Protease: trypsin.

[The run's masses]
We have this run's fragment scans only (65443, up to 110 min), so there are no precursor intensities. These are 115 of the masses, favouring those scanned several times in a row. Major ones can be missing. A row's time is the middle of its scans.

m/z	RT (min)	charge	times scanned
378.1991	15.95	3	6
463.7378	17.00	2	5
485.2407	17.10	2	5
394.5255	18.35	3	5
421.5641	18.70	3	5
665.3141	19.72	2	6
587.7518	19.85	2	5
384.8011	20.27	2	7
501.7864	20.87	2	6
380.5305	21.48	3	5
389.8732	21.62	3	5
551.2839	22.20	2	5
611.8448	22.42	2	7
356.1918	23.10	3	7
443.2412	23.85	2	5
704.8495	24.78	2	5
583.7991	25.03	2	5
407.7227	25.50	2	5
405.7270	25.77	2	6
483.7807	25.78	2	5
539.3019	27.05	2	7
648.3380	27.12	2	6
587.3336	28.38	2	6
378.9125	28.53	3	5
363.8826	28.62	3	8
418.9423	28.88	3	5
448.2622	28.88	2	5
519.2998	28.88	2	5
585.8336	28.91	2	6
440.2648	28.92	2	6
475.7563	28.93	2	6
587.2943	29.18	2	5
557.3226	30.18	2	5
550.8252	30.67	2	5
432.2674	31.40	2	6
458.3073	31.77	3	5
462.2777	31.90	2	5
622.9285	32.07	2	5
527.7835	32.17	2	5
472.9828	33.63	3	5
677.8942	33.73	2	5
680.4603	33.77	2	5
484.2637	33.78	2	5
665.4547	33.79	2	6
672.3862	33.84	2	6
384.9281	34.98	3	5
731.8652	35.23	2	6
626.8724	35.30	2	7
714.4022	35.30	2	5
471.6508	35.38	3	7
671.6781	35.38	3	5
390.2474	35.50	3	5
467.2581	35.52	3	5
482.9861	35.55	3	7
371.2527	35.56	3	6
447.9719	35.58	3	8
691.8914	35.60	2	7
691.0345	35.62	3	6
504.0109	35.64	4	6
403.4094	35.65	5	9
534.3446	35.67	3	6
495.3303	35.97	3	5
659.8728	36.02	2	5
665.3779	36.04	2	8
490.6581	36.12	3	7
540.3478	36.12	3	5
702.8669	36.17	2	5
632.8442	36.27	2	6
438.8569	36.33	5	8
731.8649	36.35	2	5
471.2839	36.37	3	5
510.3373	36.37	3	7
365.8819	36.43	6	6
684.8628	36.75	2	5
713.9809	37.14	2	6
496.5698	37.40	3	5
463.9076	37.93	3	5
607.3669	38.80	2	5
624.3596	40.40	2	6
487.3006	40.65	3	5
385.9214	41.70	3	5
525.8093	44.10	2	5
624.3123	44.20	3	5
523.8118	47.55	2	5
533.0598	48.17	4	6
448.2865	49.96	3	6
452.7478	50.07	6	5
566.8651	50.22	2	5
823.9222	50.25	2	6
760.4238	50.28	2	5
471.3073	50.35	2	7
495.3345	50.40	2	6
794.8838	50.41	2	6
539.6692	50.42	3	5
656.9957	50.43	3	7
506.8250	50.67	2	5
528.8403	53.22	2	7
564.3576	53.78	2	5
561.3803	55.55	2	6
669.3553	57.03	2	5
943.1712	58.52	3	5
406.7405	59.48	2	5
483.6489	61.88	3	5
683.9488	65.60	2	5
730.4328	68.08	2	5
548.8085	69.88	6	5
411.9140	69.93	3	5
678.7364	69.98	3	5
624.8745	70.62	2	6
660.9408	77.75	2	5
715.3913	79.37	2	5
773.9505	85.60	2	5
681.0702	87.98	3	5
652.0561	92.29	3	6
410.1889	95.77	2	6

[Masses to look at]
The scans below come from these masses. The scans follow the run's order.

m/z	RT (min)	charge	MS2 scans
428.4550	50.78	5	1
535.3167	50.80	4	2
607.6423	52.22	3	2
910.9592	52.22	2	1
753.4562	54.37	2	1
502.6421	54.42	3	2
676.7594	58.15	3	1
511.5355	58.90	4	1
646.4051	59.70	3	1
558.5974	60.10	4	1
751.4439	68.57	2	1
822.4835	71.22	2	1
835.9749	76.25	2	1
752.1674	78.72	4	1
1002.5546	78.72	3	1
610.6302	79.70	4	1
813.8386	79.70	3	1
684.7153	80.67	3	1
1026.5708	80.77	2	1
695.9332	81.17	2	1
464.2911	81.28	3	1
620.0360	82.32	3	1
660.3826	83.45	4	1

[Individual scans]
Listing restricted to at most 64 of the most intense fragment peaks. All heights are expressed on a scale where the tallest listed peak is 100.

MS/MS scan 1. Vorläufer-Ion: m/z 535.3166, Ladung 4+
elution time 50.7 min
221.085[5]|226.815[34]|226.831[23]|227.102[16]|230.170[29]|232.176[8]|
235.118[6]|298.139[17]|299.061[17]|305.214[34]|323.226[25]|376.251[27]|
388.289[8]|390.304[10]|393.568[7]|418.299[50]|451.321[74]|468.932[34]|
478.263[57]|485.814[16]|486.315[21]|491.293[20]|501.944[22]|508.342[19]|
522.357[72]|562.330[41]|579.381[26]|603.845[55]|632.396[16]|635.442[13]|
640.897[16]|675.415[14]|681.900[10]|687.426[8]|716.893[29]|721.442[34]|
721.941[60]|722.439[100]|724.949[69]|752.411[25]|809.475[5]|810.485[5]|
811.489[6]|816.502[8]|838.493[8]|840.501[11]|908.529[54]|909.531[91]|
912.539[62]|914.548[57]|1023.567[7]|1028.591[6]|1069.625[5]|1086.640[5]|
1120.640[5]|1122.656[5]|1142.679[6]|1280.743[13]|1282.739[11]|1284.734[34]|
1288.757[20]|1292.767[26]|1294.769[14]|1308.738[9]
Assigned peaks:
| m/z | ion |
|---|---|
| 451.32 | y1 |
| 522.36 | y2 |
| 478.26 | b9^3+ |
| 603.85 | b7^2+ |
| 562.33 | b2 |
| 305.21 | whole tag |
| 716.89 | b9^2+ |
| 376.25 | b1 |
| 752.41 | b10^2+ |
| 501.94 | b10^3+ |
| 298.14 | internal PEA |
| 675.42 | b3 |
| 635.44 | y3 |
| 681.90 | y9^2+ |
| 1069.63 | b6 |
Putative peptide: (+304.21)-AWLTHRHPEALAK(+304.21)
Probability correct: 99%

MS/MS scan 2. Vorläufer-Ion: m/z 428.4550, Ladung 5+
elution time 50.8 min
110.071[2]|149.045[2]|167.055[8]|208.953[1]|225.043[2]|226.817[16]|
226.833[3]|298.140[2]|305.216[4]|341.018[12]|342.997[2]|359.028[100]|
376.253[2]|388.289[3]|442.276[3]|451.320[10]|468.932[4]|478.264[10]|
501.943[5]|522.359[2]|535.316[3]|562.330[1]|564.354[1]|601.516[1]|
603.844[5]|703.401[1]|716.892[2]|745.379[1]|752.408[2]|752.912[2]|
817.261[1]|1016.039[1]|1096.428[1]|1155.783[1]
Same neutral mass as scan 1, at another charge and at about the same time. Shared peaks include that scan's b2, b7^2+, b9^2+, b9^3+, b10^2+, b10^3+, y1 and y2.
Assigned peaks:
| m/z | ion |
|---|---|
| 451.32 | y1 |
| 478.26 | b9^3+ |
| 603.84 | b7^2+ |
| 501.94 | b10^3+ |
| 305.22 | whole tag |
| 535.32 | b6^2+ |
| 522.36 | y2 |
| 752.91 | b10^2+ isotope |
| 716.89 | b9^2+ |
| 298.14 | internal PEA |
| 110.07 | immonium H |
| 376.25 | b1 |
| 752.41 | b10^2+ |
| 562.33 | b2 |
Putative peptide: (+304.21)-AWLTHRHPEALAK(+304.21)
Probability correct: 99%

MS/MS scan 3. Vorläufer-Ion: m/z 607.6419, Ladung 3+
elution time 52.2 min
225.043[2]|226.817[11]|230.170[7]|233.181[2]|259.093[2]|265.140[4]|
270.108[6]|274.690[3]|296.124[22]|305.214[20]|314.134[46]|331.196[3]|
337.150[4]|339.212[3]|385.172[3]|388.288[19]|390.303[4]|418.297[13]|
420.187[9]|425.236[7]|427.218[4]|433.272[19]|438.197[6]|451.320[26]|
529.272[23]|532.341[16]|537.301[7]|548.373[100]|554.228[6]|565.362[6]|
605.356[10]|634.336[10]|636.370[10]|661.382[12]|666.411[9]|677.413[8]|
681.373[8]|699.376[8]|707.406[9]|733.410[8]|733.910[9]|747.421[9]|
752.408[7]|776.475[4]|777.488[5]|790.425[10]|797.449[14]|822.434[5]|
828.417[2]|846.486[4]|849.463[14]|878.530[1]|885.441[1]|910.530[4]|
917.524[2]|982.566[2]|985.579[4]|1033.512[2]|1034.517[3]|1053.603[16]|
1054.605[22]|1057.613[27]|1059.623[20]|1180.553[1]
Assigned peaks:
| m/z | ion |
|---|---|
| 529.27 | y5 |
| 305.21 | whole tag |
| 636.37 | b3 |
| 707.41 | b4 |
| 699.38 | y7 |
| 681.37 | y7-H2O |
| 537.30 | b2 |
| 822.43 | b5 |
| 265.14 | y5^2+ |
| 828.42 | y8 |
| 885.44 | y9 |
Putative peptide: (+304.21)-MTVADNGEGIPAADR
Probability correct: 90%

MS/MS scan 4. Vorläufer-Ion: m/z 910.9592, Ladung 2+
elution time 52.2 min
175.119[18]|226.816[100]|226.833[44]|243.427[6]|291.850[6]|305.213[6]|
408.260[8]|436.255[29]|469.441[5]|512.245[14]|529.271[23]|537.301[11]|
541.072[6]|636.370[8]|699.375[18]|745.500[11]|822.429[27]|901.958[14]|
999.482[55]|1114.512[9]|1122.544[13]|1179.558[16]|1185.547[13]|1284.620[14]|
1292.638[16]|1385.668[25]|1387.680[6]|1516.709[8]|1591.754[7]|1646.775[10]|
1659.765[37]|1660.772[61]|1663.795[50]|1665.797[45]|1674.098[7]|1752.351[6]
The same neutral mass as scan 3, at another charge and at about the same time. The peaks in common include scan 3's b2, b3, b5, y5 and y7.
Assigned peaks:
| m/z | ion |
|---|---|
| 999.48 | y10 |
| 436.26 | b1 |
| 822.43 | b5 |
| 1385.67 | y14 |
| 529.27 | y5 |
| 175.12 | y1 |
| 699.38 | y7 |
| 1179.56 | b9 |
| 1292.64 | b10 |
| 901.96 | precursor-H2O^2+ |
| 1284.62 | y13 |
| 512.25 | y5-NH3 |
| 1122.54 | b8 |
| 1185.55 | y12 |
| 537.30 | b2 |
| 1646.78 | b14 |
| 1114.51 | y11 |
| 408.26 | a1 |
| 636.37 | b3 |
| 305.21 | whole tag |
Putative peptide: (+304.21)-MTVADNGEGIPAADR
Probability correct: 99%

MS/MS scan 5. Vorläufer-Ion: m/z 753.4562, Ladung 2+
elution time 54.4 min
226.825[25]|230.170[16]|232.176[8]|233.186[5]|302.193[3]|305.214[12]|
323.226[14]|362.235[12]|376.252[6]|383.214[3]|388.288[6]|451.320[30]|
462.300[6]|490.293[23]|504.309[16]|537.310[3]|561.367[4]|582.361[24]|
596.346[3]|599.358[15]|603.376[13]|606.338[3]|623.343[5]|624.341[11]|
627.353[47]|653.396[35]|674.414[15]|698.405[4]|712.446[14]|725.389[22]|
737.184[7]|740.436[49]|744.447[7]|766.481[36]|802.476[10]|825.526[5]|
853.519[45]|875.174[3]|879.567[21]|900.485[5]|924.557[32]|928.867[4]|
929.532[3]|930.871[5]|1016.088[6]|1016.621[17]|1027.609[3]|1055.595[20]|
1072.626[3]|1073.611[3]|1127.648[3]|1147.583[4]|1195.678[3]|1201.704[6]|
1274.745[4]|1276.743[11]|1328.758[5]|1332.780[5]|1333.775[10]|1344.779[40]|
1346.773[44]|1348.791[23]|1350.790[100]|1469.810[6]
Assigned peaks:
| m/z | ion |
|---|---|
| 740.44 | b4 |
| 627.35 | b3 |
| 853.52 | b5 |
| 766.48 | y4 |
| 653.40 | y3 |
| 924.56 | b6 |
| 451.32 | y1 |
| 582.36 | y2 |
| 490.29 | b2 |
| 879.57 | y5 |
| 1055.60 | b7 |
| 1016.62 | y6 |
| 599.36 | a3 |
| 712.45 | a4 |
| 305.21 | whole tag |
| 362.24 | b1 |
| 744.45 | precursor-H2O^2+ |
| 462.30 | a2 |
| 825.53 | a5 |
| 1127.65 | y7-NH3 |
| 1027.61 | a7 |
Putative peptide: (+304.21)-GQHLLAMK(+304.21)
Probability correct: 99%

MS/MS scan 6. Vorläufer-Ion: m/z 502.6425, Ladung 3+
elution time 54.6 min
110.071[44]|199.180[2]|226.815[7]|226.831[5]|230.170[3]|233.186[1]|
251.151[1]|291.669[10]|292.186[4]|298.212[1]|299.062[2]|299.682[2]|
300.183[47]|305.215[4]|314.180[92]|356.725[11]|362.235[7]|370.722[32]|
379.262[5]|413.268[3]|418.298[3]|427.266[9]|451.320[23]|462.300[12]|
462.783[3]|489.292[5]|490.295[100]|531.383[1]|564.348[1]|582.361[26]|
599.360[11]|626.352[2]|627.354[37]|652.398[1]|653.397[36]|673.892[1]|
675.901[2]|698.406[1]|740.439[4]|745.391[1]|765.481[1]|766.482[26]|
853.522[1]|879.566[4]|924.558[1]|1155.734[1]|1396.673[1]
Same neutral mass as scan 5, in a different charge state and at about the same time. Recurring here: that scan's b4, b5, b6, y1, y2, y3, y4 and y5.
Assigned peaks:
| m/z | ion |
|---|---|
| 490.30 | b2 |
| 314.18 | b3^2+ |
| 110.07 | immonium H |
| 627.35 | b3 |
| 653.40 | y3 |
| 370.72 | b4^2+ |
| 766.48 | y4 |
| 582.36 | y2 |
| 451.32 | y1 |
| 462.30 | a2 |
| 599.36 | a3 |
| 427.27 | b5^2+ |
| 362.24 | b1 |
| 305.22 | whole tag |
| 740.44 | b4 |
| 879.57 | y5 |
| 462.78 | b6^2+ |
| 853.52 | b5 |
| 251.15 | internal HL |
| 298.21 | internal LLA |
| 564.35 | y2-H2O |
| 924.56 | b6 |
Putative peptide: (+304.21)-GQHLLAMK(+304.21)
Probability correct: 99%

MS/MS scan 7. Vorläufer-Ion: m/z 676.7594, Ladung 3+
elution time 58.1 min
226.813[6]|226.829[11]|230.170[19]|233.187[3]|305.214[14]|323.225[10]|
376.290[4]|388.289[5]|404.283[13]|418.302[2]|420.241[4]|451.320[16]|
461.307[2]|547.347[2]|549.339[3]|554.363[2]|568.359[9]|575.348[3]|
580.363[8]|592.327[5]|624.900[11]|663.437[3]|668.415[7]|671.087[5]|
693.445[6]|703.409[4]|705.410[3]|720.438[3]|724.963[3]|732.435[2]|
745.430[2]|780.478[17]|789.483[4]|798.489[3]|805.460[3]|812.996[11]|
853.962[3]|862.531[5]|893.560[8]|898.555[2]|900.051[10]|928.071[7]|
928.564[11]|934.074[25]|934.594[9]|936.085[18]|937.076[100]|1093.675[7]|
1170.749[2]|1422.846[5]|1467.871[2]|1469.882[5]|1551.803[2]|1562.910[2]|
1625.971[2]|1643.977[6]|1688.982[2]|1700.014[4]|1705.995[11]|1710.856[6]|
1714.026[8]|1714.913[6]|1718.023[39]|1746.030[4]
Assigned peaks:
| m/z | ion |
|---|---|
| 780.48 | y4 |
| 451.32 | y1 |
| 305.21 | whole tag |
| 404.28 | b1 |
| 624.90 | b6^2+ |
| 813.00 | y9^2+ |
| 568.36 | b5^2+ |
| 893.56 | y5 |
| 580.36 | y2 |
| 668.42 | b7^2+ |
| 693.45 | y3 |
| 671.09 | precursor-NH3^3+ |
| 789.48 | b9^2+ |
| 703.41 | b4 |
| 376.29 | a1 |
| 663.44 | y6^2+ |
| 575.35 | b3 |
| 724.96 | b8^2+ |
| 461.31 | b2 |
| 732.44 | internal GNQK(+304.21) |
| 547.35 | a3 |
Putative peptide: (+304.21)-VGNQK(+304.21)LSLEK(+304.21)
Probability correct: 99%

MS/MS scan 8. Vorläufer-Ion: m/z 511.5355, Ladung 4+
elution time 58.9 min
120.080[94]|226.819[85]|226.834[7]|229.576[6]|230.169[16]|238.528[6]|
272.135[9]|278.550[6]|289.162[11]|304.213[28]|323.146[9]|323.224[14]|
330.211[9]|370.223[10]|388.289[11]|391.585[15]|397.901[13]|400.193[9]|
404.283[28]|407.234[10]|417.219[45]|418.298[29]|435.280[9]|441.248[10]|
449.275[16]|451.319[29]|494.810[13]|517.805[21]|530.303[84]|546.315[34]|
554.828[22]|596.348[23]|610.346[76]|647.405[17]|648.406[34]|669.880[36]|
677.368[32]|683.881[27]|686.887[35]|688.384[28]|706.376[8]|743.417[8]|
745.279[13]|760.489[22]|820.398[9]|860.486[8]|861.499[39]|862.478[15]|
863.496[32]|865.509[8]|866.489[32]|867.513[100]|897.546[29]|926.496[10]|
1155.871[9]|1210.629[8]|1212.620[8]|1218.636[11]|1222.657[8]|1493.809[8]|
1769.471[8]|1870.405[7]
Assigned peaks:
| m/z | ion |
|---|---|
| 120.08 | immonium F |
| 530.30 | y4 |
| 610.35 | b8^2+ |
| 417.22 | y3 |
| 546.32 | b7^2+ |
| 677.37 | y5 |
| 418.30 | b1 |
| 897.55 | b5 |
| 683.88 | b9^2+ |
| 760.49 | b4 |
| 517.81 | b6^2+ |
| 647.41 | b3 |
| 449.28 | b5^2+ |
| 289.16 | y2 |
| 407.23 | b8^3+ |
| 926.50 | b13-NH3^2+ |
| 272.14 | y2-NH3 |
| 400.19 | y3-NH3 |
| 323.15 | internal HGQ |
Putative peptide: (+304.21)-ITQLHHGQFFLQNR
Probability correct: 99%

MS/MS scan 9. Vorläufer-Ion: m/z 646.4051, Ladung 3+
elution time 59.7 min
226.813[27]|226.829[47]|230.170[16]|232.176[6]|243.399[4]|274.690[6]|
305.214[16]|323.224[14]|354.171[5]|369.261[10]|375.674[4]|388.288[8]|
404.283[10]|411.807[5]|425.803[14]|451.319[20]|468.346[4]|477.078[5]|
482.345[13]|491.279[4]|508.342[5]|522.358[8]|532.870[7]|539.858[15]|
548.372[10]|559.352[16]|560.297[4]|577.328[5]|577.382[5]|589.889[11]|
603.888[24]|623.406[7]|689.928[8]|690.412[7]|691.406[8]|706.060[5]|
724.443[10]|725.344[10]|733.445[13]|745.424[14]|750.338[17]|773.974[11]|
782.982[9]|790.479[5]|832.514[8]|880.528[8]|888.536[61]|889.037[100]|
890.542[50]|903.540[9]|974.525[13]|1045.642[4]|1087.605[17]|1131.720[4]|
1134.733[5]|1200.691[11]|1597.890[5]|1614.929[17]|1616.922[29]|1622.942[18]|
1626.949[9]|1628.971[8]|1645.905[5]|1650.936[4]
Assigned peaks:
| m/z | ion |
|---|---|
| 1087.61 | y10 |
| 305.21 | whole tag |
| 559.35 | y5 |
| 425.80 | b2^2+ |
| 745.42 | y7 |
| 974.53 | y9 |
| 482.35 | b3^2+ |
| 733.45 | b8^2+ |
| 773.97 | b9-H2O^2+ |
| 1200.69 | y11 |
| 724.44 | b8-H2O^2+ |
| 369.26 | b1^2+ |
| 782.98 | b9^2+ |
| 689.93 | b7^2+ |
| 832.51 | b10^2+ |
| 532.87 | b4^2+ |
Putative peptide: (+304.21)-K(+304.21)ILTQGESVVVR
Probability correct: 99%

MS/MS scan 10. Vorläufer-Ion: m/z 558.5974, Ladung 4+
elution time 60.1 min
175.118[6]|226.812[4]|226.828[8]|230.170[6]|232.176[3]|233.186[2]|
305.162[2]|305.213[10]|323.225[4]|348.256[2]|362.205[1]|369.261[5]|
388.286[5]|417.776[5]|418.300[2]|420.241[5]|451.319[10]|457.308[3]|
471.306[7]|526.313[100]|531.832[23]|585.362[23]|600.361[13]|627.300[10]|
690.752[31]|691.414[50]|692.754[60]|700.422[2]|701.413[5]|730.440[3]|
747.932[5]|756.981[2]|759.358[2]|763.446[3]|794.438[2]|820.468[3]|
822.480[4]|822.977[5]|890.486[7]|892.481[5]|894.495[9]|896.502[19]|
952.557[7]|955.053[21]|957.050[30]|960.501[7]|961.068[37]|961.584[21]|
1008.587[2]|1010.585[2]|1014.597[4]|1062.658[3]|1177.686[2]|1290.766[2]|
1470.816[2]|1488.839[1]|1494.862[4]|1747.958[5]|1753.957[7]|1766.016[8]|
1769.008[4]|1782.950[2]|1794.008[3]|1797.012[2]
Assigned peaks:
| m/z | ion |
|---|---|
| 531.83 | y6^2+ |
| 585.36 | b5^2+ |
| 451.32 | y1 |
| 305.21 | whole tag |
| 471.31 | b3^2+ |
| 747.93 | y10^2+ |
| 417.78 | y4^2+ |
| 369.26 | b1^2+ |
| 1494.86 | y10 |
| 763.45 | b8^2+ |
| 1062.66 | y6 |
| 1177.69 | y7 |
| 1290.77 | y8 |
Putative peptide: (+304.21)-K(+304.21)GFIDVEQVRK(+304.21)
Probability correct: 90%

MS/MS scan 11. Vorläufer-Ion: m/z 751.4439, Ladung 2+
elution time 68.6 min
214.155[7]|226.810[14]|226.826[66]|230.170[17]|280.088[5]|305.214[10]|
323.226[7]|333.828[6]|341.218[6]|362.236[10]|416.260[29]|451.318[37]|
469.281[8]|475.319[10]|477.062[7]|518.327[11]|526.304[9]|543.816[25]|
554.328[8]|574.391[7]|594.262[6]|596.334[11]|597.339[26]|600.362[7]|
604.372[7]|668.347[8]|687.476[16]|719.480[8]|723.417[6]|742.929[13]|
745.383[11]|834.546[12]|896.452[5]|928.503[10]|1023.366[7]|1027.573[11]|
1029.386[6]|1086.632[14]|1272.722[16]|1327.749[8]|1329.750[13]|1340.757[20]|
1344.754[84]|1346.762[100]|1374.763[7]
Assigned peaks:
| m/z | ion |
|---|---|
| 416.26 | y3 |
| 543.82 | b7^2+ |
| 687.48 | b4 |
| 1086.63 | b7 |
| 742.93 | precursor-NH3^2+ |
| 834.55 | b5 |
| 1027.57 | y8 |
| 305.21 | whole tag |
| 475.32 | b2 |
| 928.50 | y7 |
| 362.24 | b1 |
| 1327.75 | b9 |
| 668.35 | y5 |
| 600.36 | b8^2+ |
| 574.39 | b3 |
Putative peptide: (+304.21)-GIVLFHDIQR
Probability correct: 99%

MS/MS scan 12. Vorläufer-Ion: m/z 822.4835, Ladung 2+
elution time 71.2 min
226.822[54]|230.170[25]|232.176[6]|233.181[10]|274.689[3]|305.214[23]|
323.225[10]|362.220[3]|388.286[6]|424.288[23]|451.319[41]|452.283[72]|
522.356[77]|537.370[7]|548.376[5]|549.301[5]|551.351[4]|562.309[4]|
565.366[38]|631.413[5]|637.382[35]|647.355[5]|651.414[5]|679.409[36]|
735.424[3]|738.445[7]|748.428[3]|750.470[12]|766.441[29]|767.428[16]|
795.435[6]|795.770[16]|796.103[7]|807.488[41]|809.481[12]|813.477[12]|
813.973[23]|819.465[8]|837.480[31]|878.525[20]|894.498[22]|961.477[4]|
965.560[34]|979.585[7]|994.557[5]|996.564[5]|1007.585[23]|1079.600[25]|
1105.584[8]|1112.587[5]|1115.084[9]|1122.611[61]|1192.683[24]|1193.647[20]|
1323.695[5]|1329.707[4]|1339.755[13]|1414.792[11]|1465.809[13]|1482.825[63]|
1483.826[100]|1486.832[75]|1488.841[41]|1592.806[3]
Assigned peaks:
| m/z | ion |
|---|---|
| 522.36 | y2 |
| 452.28 | b1 |
| 1122.61 | b8 |
| 807.49 | y5 |
| 451.32 | y1 |
| 565.37 | b2 |
| 679.41 | b3 |
| 637.38 | y3 |
| 965.56 | y7 |
| 837.48 | b5 |
| 766.44 | b4 |
| 1079.60 | y8 |
| 1192.68 | y9 |
| 813.97 | precursor-NH3^2+ |
| 305.21 | whole tag |
| 1007.59 | b7 |
| 424.29 | a1 |
| 894.50 | b6 |
| 878.53 | y6 |
| 1193.65 | b9 |
| 813.48 | precursor-H2O^2+ |
| 750.47 | y4 |
| 809.48 | a5 |
| 1105.58 | b8-NH3 |
| 819.47 | b5-H2O |
| 537.37 | a2 |
| 738.45 | a4 |
| 979.59 | a7 |
| 651.41 | a3 |
| 748.43 | b4-H2O |
Putative peptide: (+304.21)-FLNSAGLDAK(+304.21)
Probability correct: 99%

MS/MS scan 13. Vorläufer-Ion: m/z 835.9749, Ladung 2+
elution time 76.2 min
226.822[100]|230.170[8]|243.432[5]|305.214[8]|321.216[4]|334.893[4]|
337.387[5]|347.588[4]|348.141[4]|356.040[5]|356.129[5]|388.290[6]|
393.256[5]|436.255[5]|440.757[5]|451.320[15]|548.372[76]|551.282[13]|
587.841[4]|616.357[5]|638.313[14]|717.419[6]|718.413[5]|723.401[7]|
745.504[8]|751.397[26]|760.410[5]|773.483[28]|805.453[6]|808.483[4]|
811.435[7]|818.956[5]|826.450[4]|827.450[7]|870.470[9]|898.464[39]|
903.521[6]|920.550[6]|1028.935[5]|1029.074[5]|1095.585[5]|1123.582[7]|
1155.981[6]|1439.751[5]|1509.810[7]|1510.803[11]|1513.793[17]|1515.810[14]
Assigned peaks:
| m/z | ion |
|---|---|
| 548.37 | y2 |
| 898.46 | b5 |
| 773.48 | y4 |
| 751.40 | b4 |
| 451.32 | y1 |
| 638.31 | b3 |
| 551.28 | b2 |
| 870.47 | a5 |
| 305.21 | whole tag |
| 1123.58 | b7 |
| 723.40 | a4 |
| 903.52 | y5-NH3 |
| 920.55 | y5 |
| 1095.59 | a7 |
| 436.26 | b1 |
Putative peptide: (+304.21)-MN(+0.98)SLFPQPK(+304.21)
Probability correct: 99%

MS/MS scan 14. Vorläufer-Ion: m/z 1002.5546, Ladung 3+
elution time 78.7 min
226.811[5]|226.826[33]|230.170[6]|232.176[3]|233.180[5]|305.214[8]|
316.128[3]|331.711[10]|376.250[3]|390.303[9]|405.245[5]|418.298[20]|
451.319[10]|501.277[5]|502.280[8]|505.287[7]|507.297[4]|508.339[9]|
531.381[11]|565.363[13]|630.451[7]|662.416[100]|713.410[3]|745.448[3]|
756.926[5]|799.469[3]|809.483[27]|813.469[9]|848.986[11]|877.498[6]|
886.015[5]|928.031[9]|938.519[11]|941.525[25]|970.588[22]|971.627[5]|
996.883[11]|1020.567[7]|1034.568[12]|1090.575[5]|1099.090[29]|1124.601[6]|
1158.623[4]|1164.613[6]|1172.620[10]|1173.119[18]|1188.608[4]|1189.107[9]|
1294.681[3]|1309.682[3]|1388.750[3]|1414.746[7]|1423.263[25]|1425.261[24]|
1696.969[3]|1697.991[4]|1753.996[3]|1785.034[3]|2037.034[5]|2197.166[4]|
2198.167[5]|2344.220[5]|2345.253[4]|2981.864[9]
Assigned peaks:
| m/z | ion |
|---|---|
| 662.42 | y4 |
| 1099.09 | b17^2+ |
| 809.48 | y5 |
| 941.53 | b15^2+ |
| 418.30 | b1 |
| 1173.12 | b18^2+ isotope |
| 565.36 | y3 |
| 1034.57 | b16^2+ |
| 848.99 | b13^2+ |
| 531.38 | b2 |
| 938.52 | y6 |
| 996.88 | precursor-NH3^3+ |
| 451.32 | y1 |
| 331.71 | y4^2+ |
| 1172.62 | b18^2+ |
| 1189.11 | y19^2+ isotope |
| 508.34 | y2 |
| 813.47 | b12^2+ |
| 390.30 | a1 |
| 305.21 | whole tag |
| 630.45 | b3 |
| 1124.60 | y7 |
| 877.50 | b14^2+ |
| 756.93 | b11^2+ |
| 1090.58 | b17-NH3^2+ |
| 971.63 | b6 |
| 2198.17 | b17 isotope |
| 405.25 | y5^2+ |
| 2344.22 | b18 |
| 1188.61 | y19^2+ |
| 2197.17 | b17 |
| 1754.00 | b14 |
| 713.41 | b10^2+ |
| 1294.68 | y21^2+ |
| 1309.68 | y9 |
| 1696.97 | b13 |
| 316.13 | internal WE |
Putative peptide: (+304.21)-ILVGQRPENNSLAGQWEFPGGK(+304.21)
Probability correct: 99%

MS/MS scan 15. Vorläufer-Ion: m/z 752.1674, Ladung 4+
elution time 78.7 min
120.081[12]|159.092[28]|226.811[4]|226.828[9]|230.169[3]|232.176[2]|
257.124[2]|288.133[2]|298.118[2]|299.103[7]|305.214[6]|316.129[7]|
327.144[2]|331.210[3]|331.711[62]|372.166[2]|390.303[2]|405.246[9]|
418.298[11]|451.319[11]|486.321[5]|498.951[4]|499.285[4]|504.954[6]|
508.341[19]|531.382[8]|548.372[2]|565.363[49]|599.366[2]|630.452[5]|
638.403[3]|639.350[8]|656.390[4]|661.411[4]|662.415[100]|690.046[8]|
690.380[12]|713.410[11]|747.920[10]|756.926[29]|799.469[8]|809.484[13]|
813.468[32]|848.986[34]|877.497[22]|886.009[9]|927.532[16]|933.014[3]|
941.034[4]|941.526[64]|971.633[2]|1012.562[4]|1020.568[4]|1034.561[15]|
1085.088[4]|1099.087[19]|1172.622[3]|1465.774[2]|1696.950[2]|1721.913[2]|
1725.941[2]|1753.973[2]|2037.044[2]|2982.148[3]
The same neutral mass as scan 14, in a different charge state and at about the same time. The peaks in common include that scan's b18^2+, y1, y2, y3, y4, y4^2+, y5 and y5^2+.
Assigned peaks:
| m/z | ion |
|---|---|
| 662.42 | y4 |
| 941.53 | b15^2+ |
| 331.71 | y4^2+ |
| 565.36 | y3 |
| 848.99 | b13^2+ |
| 813.47 | b12^2+ |
| 756.93 | b11^2+ |
| 159.09 | immonium W |
| 877.50 | b14^2+ |
| 1099.09 | b17^2+ |
| 508.34 | y2 |
| 1034.56 | b16^2+ |
| 809.48 | y5 |
| 120.08 | immonium F |
| 713.41 | b10^2+ |
| 451.32 | y1 |
| 418.30 | b1 |
| 405.25 | y5^2+ |
| 531.38 | b2 |
| 316.13 | internal WE |
| 305.21 | whole tag |
| 630.45 | b3 |
| 486.32 | b6^2+ |
| 656.39 | b9^2+ |
| 933.01 | b15-NH3^2+ |
| 1172.62 | b18^2+ |
| 390.30 | a1 |
| 971.63 | b6 |
| 288.13 | internal WE-CO |
| 257.12 | internal AGQ |
| 298.12 | internal WE-H2O |
| 372.17 | internal GQW |
| 599.37 | b8^2+ |
| 1753.97 | b14 |
Putative peptide: (+304.21)-ILVGQRPENNSLAGQWEFPGGK(+304.21)
Probability correct: 99%

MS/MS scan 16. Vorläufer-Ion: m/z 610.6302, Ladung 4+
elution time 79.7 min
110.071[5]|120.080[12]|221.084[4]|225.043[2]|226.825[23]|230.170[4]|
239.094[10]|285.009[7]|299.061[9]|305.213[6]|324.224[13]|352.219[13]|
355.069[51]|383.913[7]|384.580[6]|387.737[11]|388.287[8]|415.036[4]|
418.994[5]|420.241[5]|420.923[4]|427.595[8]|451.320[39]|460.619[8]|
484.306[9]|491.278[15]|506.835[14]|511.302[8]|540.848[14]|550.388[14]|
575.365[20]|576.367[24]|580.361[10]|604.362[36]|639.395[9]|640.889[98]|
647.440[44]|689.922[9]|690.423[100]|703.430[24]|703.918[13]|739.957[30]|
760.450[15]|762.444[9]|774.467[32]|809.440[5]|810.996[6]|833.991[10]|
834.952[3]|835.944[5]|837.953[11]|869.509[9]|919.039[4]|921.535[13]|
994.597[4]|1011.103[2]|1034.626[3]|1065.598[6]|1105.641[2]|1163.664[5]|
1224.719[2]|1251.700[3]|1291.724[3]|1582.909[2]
Assigned peaks:
| m/z | ion |
|---|---|
| 690.42 | b7^2+ |
| 640.89 | b6^2+ |
| 647.44 | y3 |
| 451.32 | y1 |
| 739.96 | b8^2+ |
| 576.37 | b5^2+ |
| 550.39 | y2 |
| 540.85 | b4^2+ |
| 324.22 | y3^2+ |
| 484.31 | b3^2+ |
| 811.00 | b10^2+ |
| 305.21 | whole tag |
Putative peptide: (+304.21)-TK(+304.21)ELAEVVAAATPVK(+304.21)
Probability correct: 99%
Probable second peptide in the scan: (+304.21)-DALVAFLEQHK(+304.21)EK(+304.21) (4+, m/z 610.86): b2 491.28, y2 580.36, b3 604.36, b4 703.43, b5 774.47, b6 921.54, b7 1034.63, b8 1163.66, b9 1291.72

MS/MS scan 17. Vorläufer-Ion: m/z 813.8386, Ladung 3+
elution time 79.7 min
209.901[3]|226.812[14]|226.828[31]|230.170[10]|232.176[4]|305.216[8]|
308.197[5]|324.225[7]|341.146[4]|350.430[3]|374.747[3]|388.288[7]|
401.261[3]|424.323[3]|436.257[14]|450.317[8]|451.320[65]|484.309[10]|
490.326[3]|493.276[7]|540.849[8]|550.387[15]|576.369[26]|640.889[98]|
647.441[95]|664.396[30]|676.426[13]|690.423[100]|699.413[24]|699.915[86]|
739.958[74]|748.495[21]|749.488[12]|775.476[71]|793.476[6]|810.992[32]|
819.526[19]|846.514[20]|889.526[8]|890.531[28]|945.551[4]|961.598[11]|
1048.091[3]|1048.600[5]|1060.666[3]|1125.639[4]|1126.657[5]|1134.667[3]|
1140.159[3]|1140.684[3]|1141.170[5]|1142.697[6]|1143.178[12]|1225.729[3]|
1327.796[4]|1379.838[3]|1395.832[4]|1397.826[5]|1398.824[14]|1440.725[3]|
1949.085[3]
The same neutral mass as scan 16, in a different charge state and at about the same time. The peaks in common include that scan's b6^2+, b7^2+, b8^2+, b10^2+, y1, y2, y3 and y3^2+.
Assigned peaks:
| m/z | ion |
|---|---|
| 690.42 | b7^2+ |
| 640.89 | b6^2+ |
| 647.44 | y3 |
| 739.96 | b8^2+ |
| 775.48 | b9^2+ |
| 451.32 | y1 |
| 810.99 | b10^2+ |
| 576.37 | b5^2+ |
| 748.50 | y4 |
| 846.51 | b11^2+ |
| 819.53 | y5 |
| 550.39 | y2 |
| 961.60 | y7 |
| 484.31 | b3^2+ |
| 540.85 | b4^2+ |
| 305.22 | whole tag |
| 324.23 | y3^2+ |
| 1060.67 | y8 |
| 401.26 | y5-H2O^2+ |
| 1379.84 | b7 |
| 374.75 | y4^2+ |
Putative peptide: (+304.21)-TK(+304.21)ELAEVVAAATPVK(+304.21)
Probability correct: 99%
Probable second peptide in the scan: (+304.21)-LK(+304.21)EYNAAPPLQGFGISAPDQVK(+304.21) (4+, m/z 814.72): y4 793.48, y5 890.53, y7 1048.60, b7 1398.82

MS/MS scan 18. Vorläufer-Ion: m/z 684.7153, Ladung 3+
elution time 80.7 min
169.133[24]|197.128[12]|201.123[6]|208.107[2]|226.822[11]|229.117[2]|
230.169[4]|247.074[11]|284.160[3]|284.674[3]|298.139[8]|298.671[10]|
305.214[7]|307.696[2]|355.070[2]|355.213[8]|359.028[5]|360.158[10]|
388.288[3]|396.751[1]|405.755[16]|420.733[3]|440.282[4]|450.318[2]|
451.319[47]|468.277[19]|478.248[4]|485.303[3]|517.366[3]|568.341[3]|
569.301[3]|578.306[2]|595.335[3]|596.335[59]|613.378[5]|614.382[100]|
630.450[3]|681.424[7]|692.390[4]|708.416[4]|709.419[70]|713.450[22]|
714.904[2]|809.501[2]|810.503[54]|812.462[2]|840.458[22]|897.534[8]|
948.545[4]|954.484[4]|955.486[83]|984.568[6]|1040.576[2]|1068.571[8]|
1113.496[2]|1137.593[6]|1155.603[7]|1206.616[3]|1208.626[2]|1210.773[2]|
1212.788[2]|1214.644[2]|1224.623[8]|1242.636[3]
Assigned peaks:
| m/z | ion |
|---|---|
| 614.38 | y2 |
| 955.49 | b5 |
| 709.42 | b3 |
| 596.34 | b2 |
| 810.50 | y4 |
| 451.32 | y1 |
| 169.13 | internal PV-CO |
| 713.45 | y3 |
| 840.46 | b4 |
| 468.28 | b1 |
| 405.76 | y4^2+ |
| 197.13 | internal PV |
| 247.07 | internal MD |
| 360.16 | internal LMD |
| 1224.62 | b8-H2O |
| 897.53 | y5 |
| 1068.57 | b6 |
| 1155.60 | b7 |
| 305.21 | whole tag |
| 681.42 | a3 |
| 1137.59 | b7-H2O |
| 984.57 | y6 |
| 201.12 | internal LS |
| 692.39 | b3-NH3 |
| 440.28 | a1 |
| 284.16 | internal SPV |
| 568.34 | a2 |
| 1242.64 | b8 |
| 1214.64 | a8 |
| 1040.58 | a6 |
| 812.46 | a4 |
| 307.70 | y2^2+ |
| 229.12 | internal DL |
Putative peptide: (+304.21)-YQLMDLSSPVYK(+304.21)
Probability correct: 99%

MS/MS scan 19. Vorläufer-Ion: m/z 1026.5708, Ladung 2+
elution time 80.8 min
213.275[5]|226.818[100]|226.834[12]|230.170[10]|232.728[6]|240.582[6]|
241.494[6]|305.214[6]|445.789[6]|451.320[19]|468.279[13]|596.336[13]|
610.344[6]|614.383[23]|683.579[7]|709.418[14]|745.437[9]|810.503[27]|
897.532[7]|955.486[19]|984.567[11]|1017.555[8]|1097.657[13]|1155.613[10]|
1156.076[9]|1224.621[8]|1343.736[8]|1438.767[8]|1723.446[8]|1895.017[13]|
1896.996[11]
Same neutral mass as scan 18, at another charge and at about the same time. The peaks in common include scan 18's b3, b5, b7, y1, y2, y4, y5 and y6.
Assigned peaks:
| m/z | ion |
|---|---|
| 810.50 | y4 |
| 614.38 | y2 |
| 955.49 | b5 |
| 451.32 | y1 |
| 709.42 | b3 |
| 468.28 | b1 |
| 1097.66 | y7 |
| 596.34 | b2 |
| 984.57 | y6 |
| 1155.61 | b7 |
| 1343.74 | y9 |
| 1017.56 | precursor-H2O^2+ |
| 1224.62 | b8-H2O |
| 1438.77 | b10 |
| 897.53 | y5 |
| 305.21 | whole tag |
Putative peptide: (+304.21)-YQLMDLSSPVYK(+304.21)
Probability correct: 99%

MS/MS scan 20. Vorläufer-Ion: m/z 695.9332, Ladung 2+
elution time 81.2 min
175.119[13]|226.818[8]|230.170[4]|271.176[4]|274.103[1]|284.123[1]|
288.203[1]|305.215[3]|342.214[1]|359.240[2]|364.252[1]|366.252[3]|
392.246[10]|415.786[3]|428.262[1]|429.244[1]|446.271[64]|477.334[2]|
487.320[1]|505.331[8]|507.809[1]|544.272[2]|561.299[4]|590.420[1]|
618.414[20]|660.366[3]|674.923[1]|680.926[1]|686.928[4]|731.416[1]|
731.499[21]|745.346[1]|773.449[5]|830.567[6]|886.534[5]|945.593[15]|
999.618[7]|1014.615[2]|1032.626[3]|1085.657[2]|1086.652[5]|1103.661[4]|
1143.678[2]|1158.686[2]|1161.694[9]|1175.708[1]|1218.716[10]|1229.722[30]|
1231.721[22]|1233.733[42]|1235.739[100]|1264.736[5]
Assigned peaks:
| m/z | ion |
|---|---|
| 446.27 | y4 |
| 731.50 | b4 |
| 618.41 | b3 |
| 945.59 | b6 |
| 175.12 | y1 |
| 392.25 | b1 |
| 505.33 | b2 |
| 999.62 | y9 |
| 830.57 | b5 |
| 886.53 | y8 |
| 773.45 | y7 |
| 271.18 | y2-NH3 |
| 686.93 | precursor-H2O^2+ |
| 561.30 | y5 |
| 1103.66 | b8 |
| 1032.63 | b7 |
| 660.37 | y6 |
| 305.22 | whole tag |
| 1085.66 | b8-H2O |
| 544.27 | y5-NH3 |
| 477.33 | a2 |
| 1014.62 | b7-H2O |
| 359.24 | y3 |
| 364.25 | a1 |
| 274.10 | internal DSA |
| 342.21 | y3-NH3 |
| 487.32 | b2-H2O |
| 590.42 | a3 |
| 428.26 | y4-H2O |
| 429.24 | y4-NH3 |
| 288.20 | y2 |
Putative peptide: (+304.21)-SLLLVDSALR
Probability correct: 99%

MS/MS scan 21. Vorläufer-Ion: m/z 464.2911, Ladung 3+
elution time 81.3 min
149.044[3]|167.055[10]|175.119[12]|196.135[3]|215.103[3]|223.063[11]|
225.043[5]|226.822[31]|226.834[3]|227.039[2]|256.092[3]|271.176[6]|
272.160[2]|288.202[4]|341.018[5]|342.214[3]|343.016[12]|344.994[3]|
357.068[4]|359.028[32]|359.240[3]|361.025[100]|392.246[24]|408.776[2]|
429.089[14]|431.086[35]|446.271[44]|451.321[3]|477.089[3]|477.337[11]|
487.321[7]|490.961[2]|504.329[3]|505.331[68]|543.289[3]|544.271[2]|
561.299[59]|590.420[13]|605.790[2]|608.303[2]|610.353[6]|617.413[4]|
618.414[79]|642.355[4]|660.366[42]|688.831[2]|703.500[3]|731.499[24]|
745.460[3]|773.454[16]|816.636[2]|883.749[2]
Same neutral mass as scan 20, at another charge and at about the same time. The peaks in common include scan 20's b4, y1, y2, y3, y4, y5, y6 and y7.
Assigned peaks:
| m/z | ion |
|---|---|
| 618.41 | b3 |
| 505.33 | b2 |
| 561.30 | y5 |
| 446.27 | y4 |
| 660.37 | y6 |
| 392.25 | b1 |
| 731.50 | b4 |
| 773.45 | y7 |
| 590.42 | a3 |
| 175.12 | y1 |
| 477.34 | a2 |
| 487.32 | b2-H2O |
| 271.18 | y2-NH3 |
| 288.20 | y2 |
| 642.36 | y6-H2O |
| 703.50 | a4 |
| 215.10 | internal VD |
| 342.21 | y3-NH3 |
| 359.24 | y3 |
| 543.29 | y5-H2O |
| 272.16 | internal SAL |
| 544.27 | y5-NH3 |
Putative peptide: (+304.21)-SLLLVDSALR
Probability correct: 99%

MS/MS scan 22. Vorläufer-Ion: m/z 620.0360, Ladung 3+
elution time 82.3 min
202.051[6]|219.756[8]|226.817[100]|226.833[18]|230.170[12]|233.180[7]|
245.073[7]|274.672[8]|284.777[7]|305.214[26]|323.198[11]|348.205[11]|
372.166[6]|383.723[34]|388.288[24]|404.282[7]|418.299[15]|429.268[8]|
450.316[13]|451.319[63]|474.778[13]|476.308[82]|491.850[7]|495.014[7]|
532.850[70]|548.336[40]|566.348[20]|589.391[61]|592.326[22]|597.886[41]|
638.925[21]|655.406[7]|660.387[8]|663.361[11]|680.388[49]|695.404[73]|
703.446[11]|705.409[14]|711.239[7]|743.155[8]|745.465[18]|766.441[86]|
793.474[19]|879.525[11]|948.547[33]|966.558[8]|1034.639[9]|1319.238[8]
Assigned peaks:
| m/z | ion |
|---|---|
| 766.44 | b5 |
| 695.40 | b4 |
| 451.32 | y1 |
| 680.39 | y3 |
| 548.34 | b3 |
| 948.55 | b7-H2O |
| 305.21 | whole tag |
| 566.35 | y2 |
| 793.47 | y4 |
| 663.36 | y3-NH3 |
| 879.53 | b6 |
| 966.56 | b7 |
| 274.67 | y2-H2O^2+ |
Putative peptide: (+304.21)-ATAFAISVINDK(+304.21)
Probability correct: 99%

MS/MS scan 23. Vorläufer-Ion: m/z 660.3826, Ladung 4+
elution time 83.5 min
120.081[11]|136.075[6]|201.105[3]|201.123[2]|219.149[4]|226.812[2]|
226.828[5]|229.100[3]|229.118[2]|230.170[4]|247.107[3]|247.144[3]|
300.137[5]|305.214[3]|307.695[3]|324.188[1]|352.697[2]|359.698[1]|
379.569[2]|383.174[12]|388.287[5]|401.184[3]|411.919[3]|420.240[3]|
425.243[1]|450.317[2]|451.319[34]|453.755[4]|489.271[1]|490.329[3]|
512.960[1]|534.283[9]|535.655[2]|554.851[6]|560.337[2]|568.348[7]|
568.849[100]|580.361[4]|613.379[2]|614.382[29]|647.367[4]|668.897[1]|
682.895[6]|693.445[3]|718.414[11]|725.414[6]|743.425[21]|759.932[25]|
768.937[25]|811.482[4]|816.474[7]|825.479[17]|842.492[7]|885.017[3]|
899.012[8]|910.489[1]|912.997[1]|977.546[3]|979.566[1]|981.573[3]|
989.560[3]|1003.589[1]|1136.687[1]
Assigned peaks:
| m/z | ion |
|---|---|
| 568.85 | b5^2+ |
| 451.32 | y1 |
| 614.38 | y2 |
| 759.93 | b9-H2O^2+ |
| 768.94 | b9^2+ |
| 743.43 | y3 |
| 825.48 | b10^2+ |
| 120.08 | immonium F |
| 718.41 | b8^2+ |
| 534.28 | b2 |
| 899.01 | b11^2+ |
| 842.49 | y4 |
| 816.47 | b10-H2O^2+ |
| 682.90 | b7^2+ |
| 136.08 | immonium Y |
| 725.41 | y3-H2O |
| 300.14 | internal PMA |
| 647.37 | b3 |
| 219.15 | internal FV-CO |
| 401.18 | internal PMAT |
| 305.21 | whole tag |
| 989.56 | y5 |
| 229.10 | internal PM |
| 420.24 | b1 |
| 201.11 | internal PM-CO |
| 490.33 | internal GK(+304.21) |
| 307.70 | y2^2+ |
| 247.14 | internal FV |
| 560.34 | b5-NH3^2+ |
| 201.12 | internal VE-CO |
| 229.12 | internal VE |
| 489.27 | internal LFVE |
| 1136.69 | b5 |
Putative peptide: (+304.21)-DNIGK(+304.21)PMATLFVEYK(+304.21)
Probability correct: 99%

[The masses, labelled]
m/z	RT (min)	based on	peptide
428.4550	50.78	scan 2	(+304.21)-AWLTHRHPEALAK(+304.21)
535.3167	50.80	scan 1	(+304.21)-AWLTHRHPEALAK(+304.21)
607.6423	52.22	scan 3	(+304.21)-MTVADNGEGIPAADR
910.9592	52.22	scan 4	(+304.21)-MTVADNGEGIPAADR
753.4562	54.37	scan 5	(+304.21)-GQHLLAMK(+304.21)
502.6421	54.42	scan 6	(+304.21)-GQHLLAMK(+304.21)
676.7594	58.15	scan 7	(+304.21)-VGNQK(+304.21)LSLEK(+304.21)
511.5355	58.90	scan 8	(+304.21)-ITQLHHGQFFLQNR
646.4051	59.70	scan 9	(+304.21)-K(+304.21)ILTQGESVVVR
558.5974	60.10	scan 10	(+304.21)-K(+304.21)GFIDVEQVRK(+304.21)
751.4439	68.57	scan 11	(+304.21)-GIVLFHDIQR
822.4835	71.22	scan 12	(+304.21)-FLNSAGLDAK(+304.21)
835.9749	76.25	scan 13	(+304.21)-MN(+0.98)SLFPQPK(+304.21)
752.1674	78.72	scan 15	(+304.21)-ILVGQRPENNSLAGQWEFPGGK(+304.21)
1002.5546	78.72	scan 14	(+304.21)-ILVGQRPENNSLAGQWEFPGGK(+304.21)
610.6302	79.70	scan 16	(+304.21)-TK(+304.21)ELAEVVAAATPVK(+304.21)
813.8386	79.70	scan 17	(+304.21)-TK(+304.21)ELAEVVAAATPVK(+304.21)
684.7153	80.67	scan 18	(+304.21)-YQLMDLSSPVYK(+304.21)
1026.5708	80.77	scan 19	(+304.21)-YQLMDLSSPVYK(+304.21)
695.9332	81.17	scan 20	(+304.21)-SLLLVDSALR
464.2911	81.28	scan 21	(+304.21)-SLLLVDSALR
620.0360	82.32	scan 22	(+304.21)-ATAFAISVINDK(+304.21)
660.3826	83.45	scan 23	(+304.21)-DNIGK(+304.21)PMATLFVEYK(+304.21)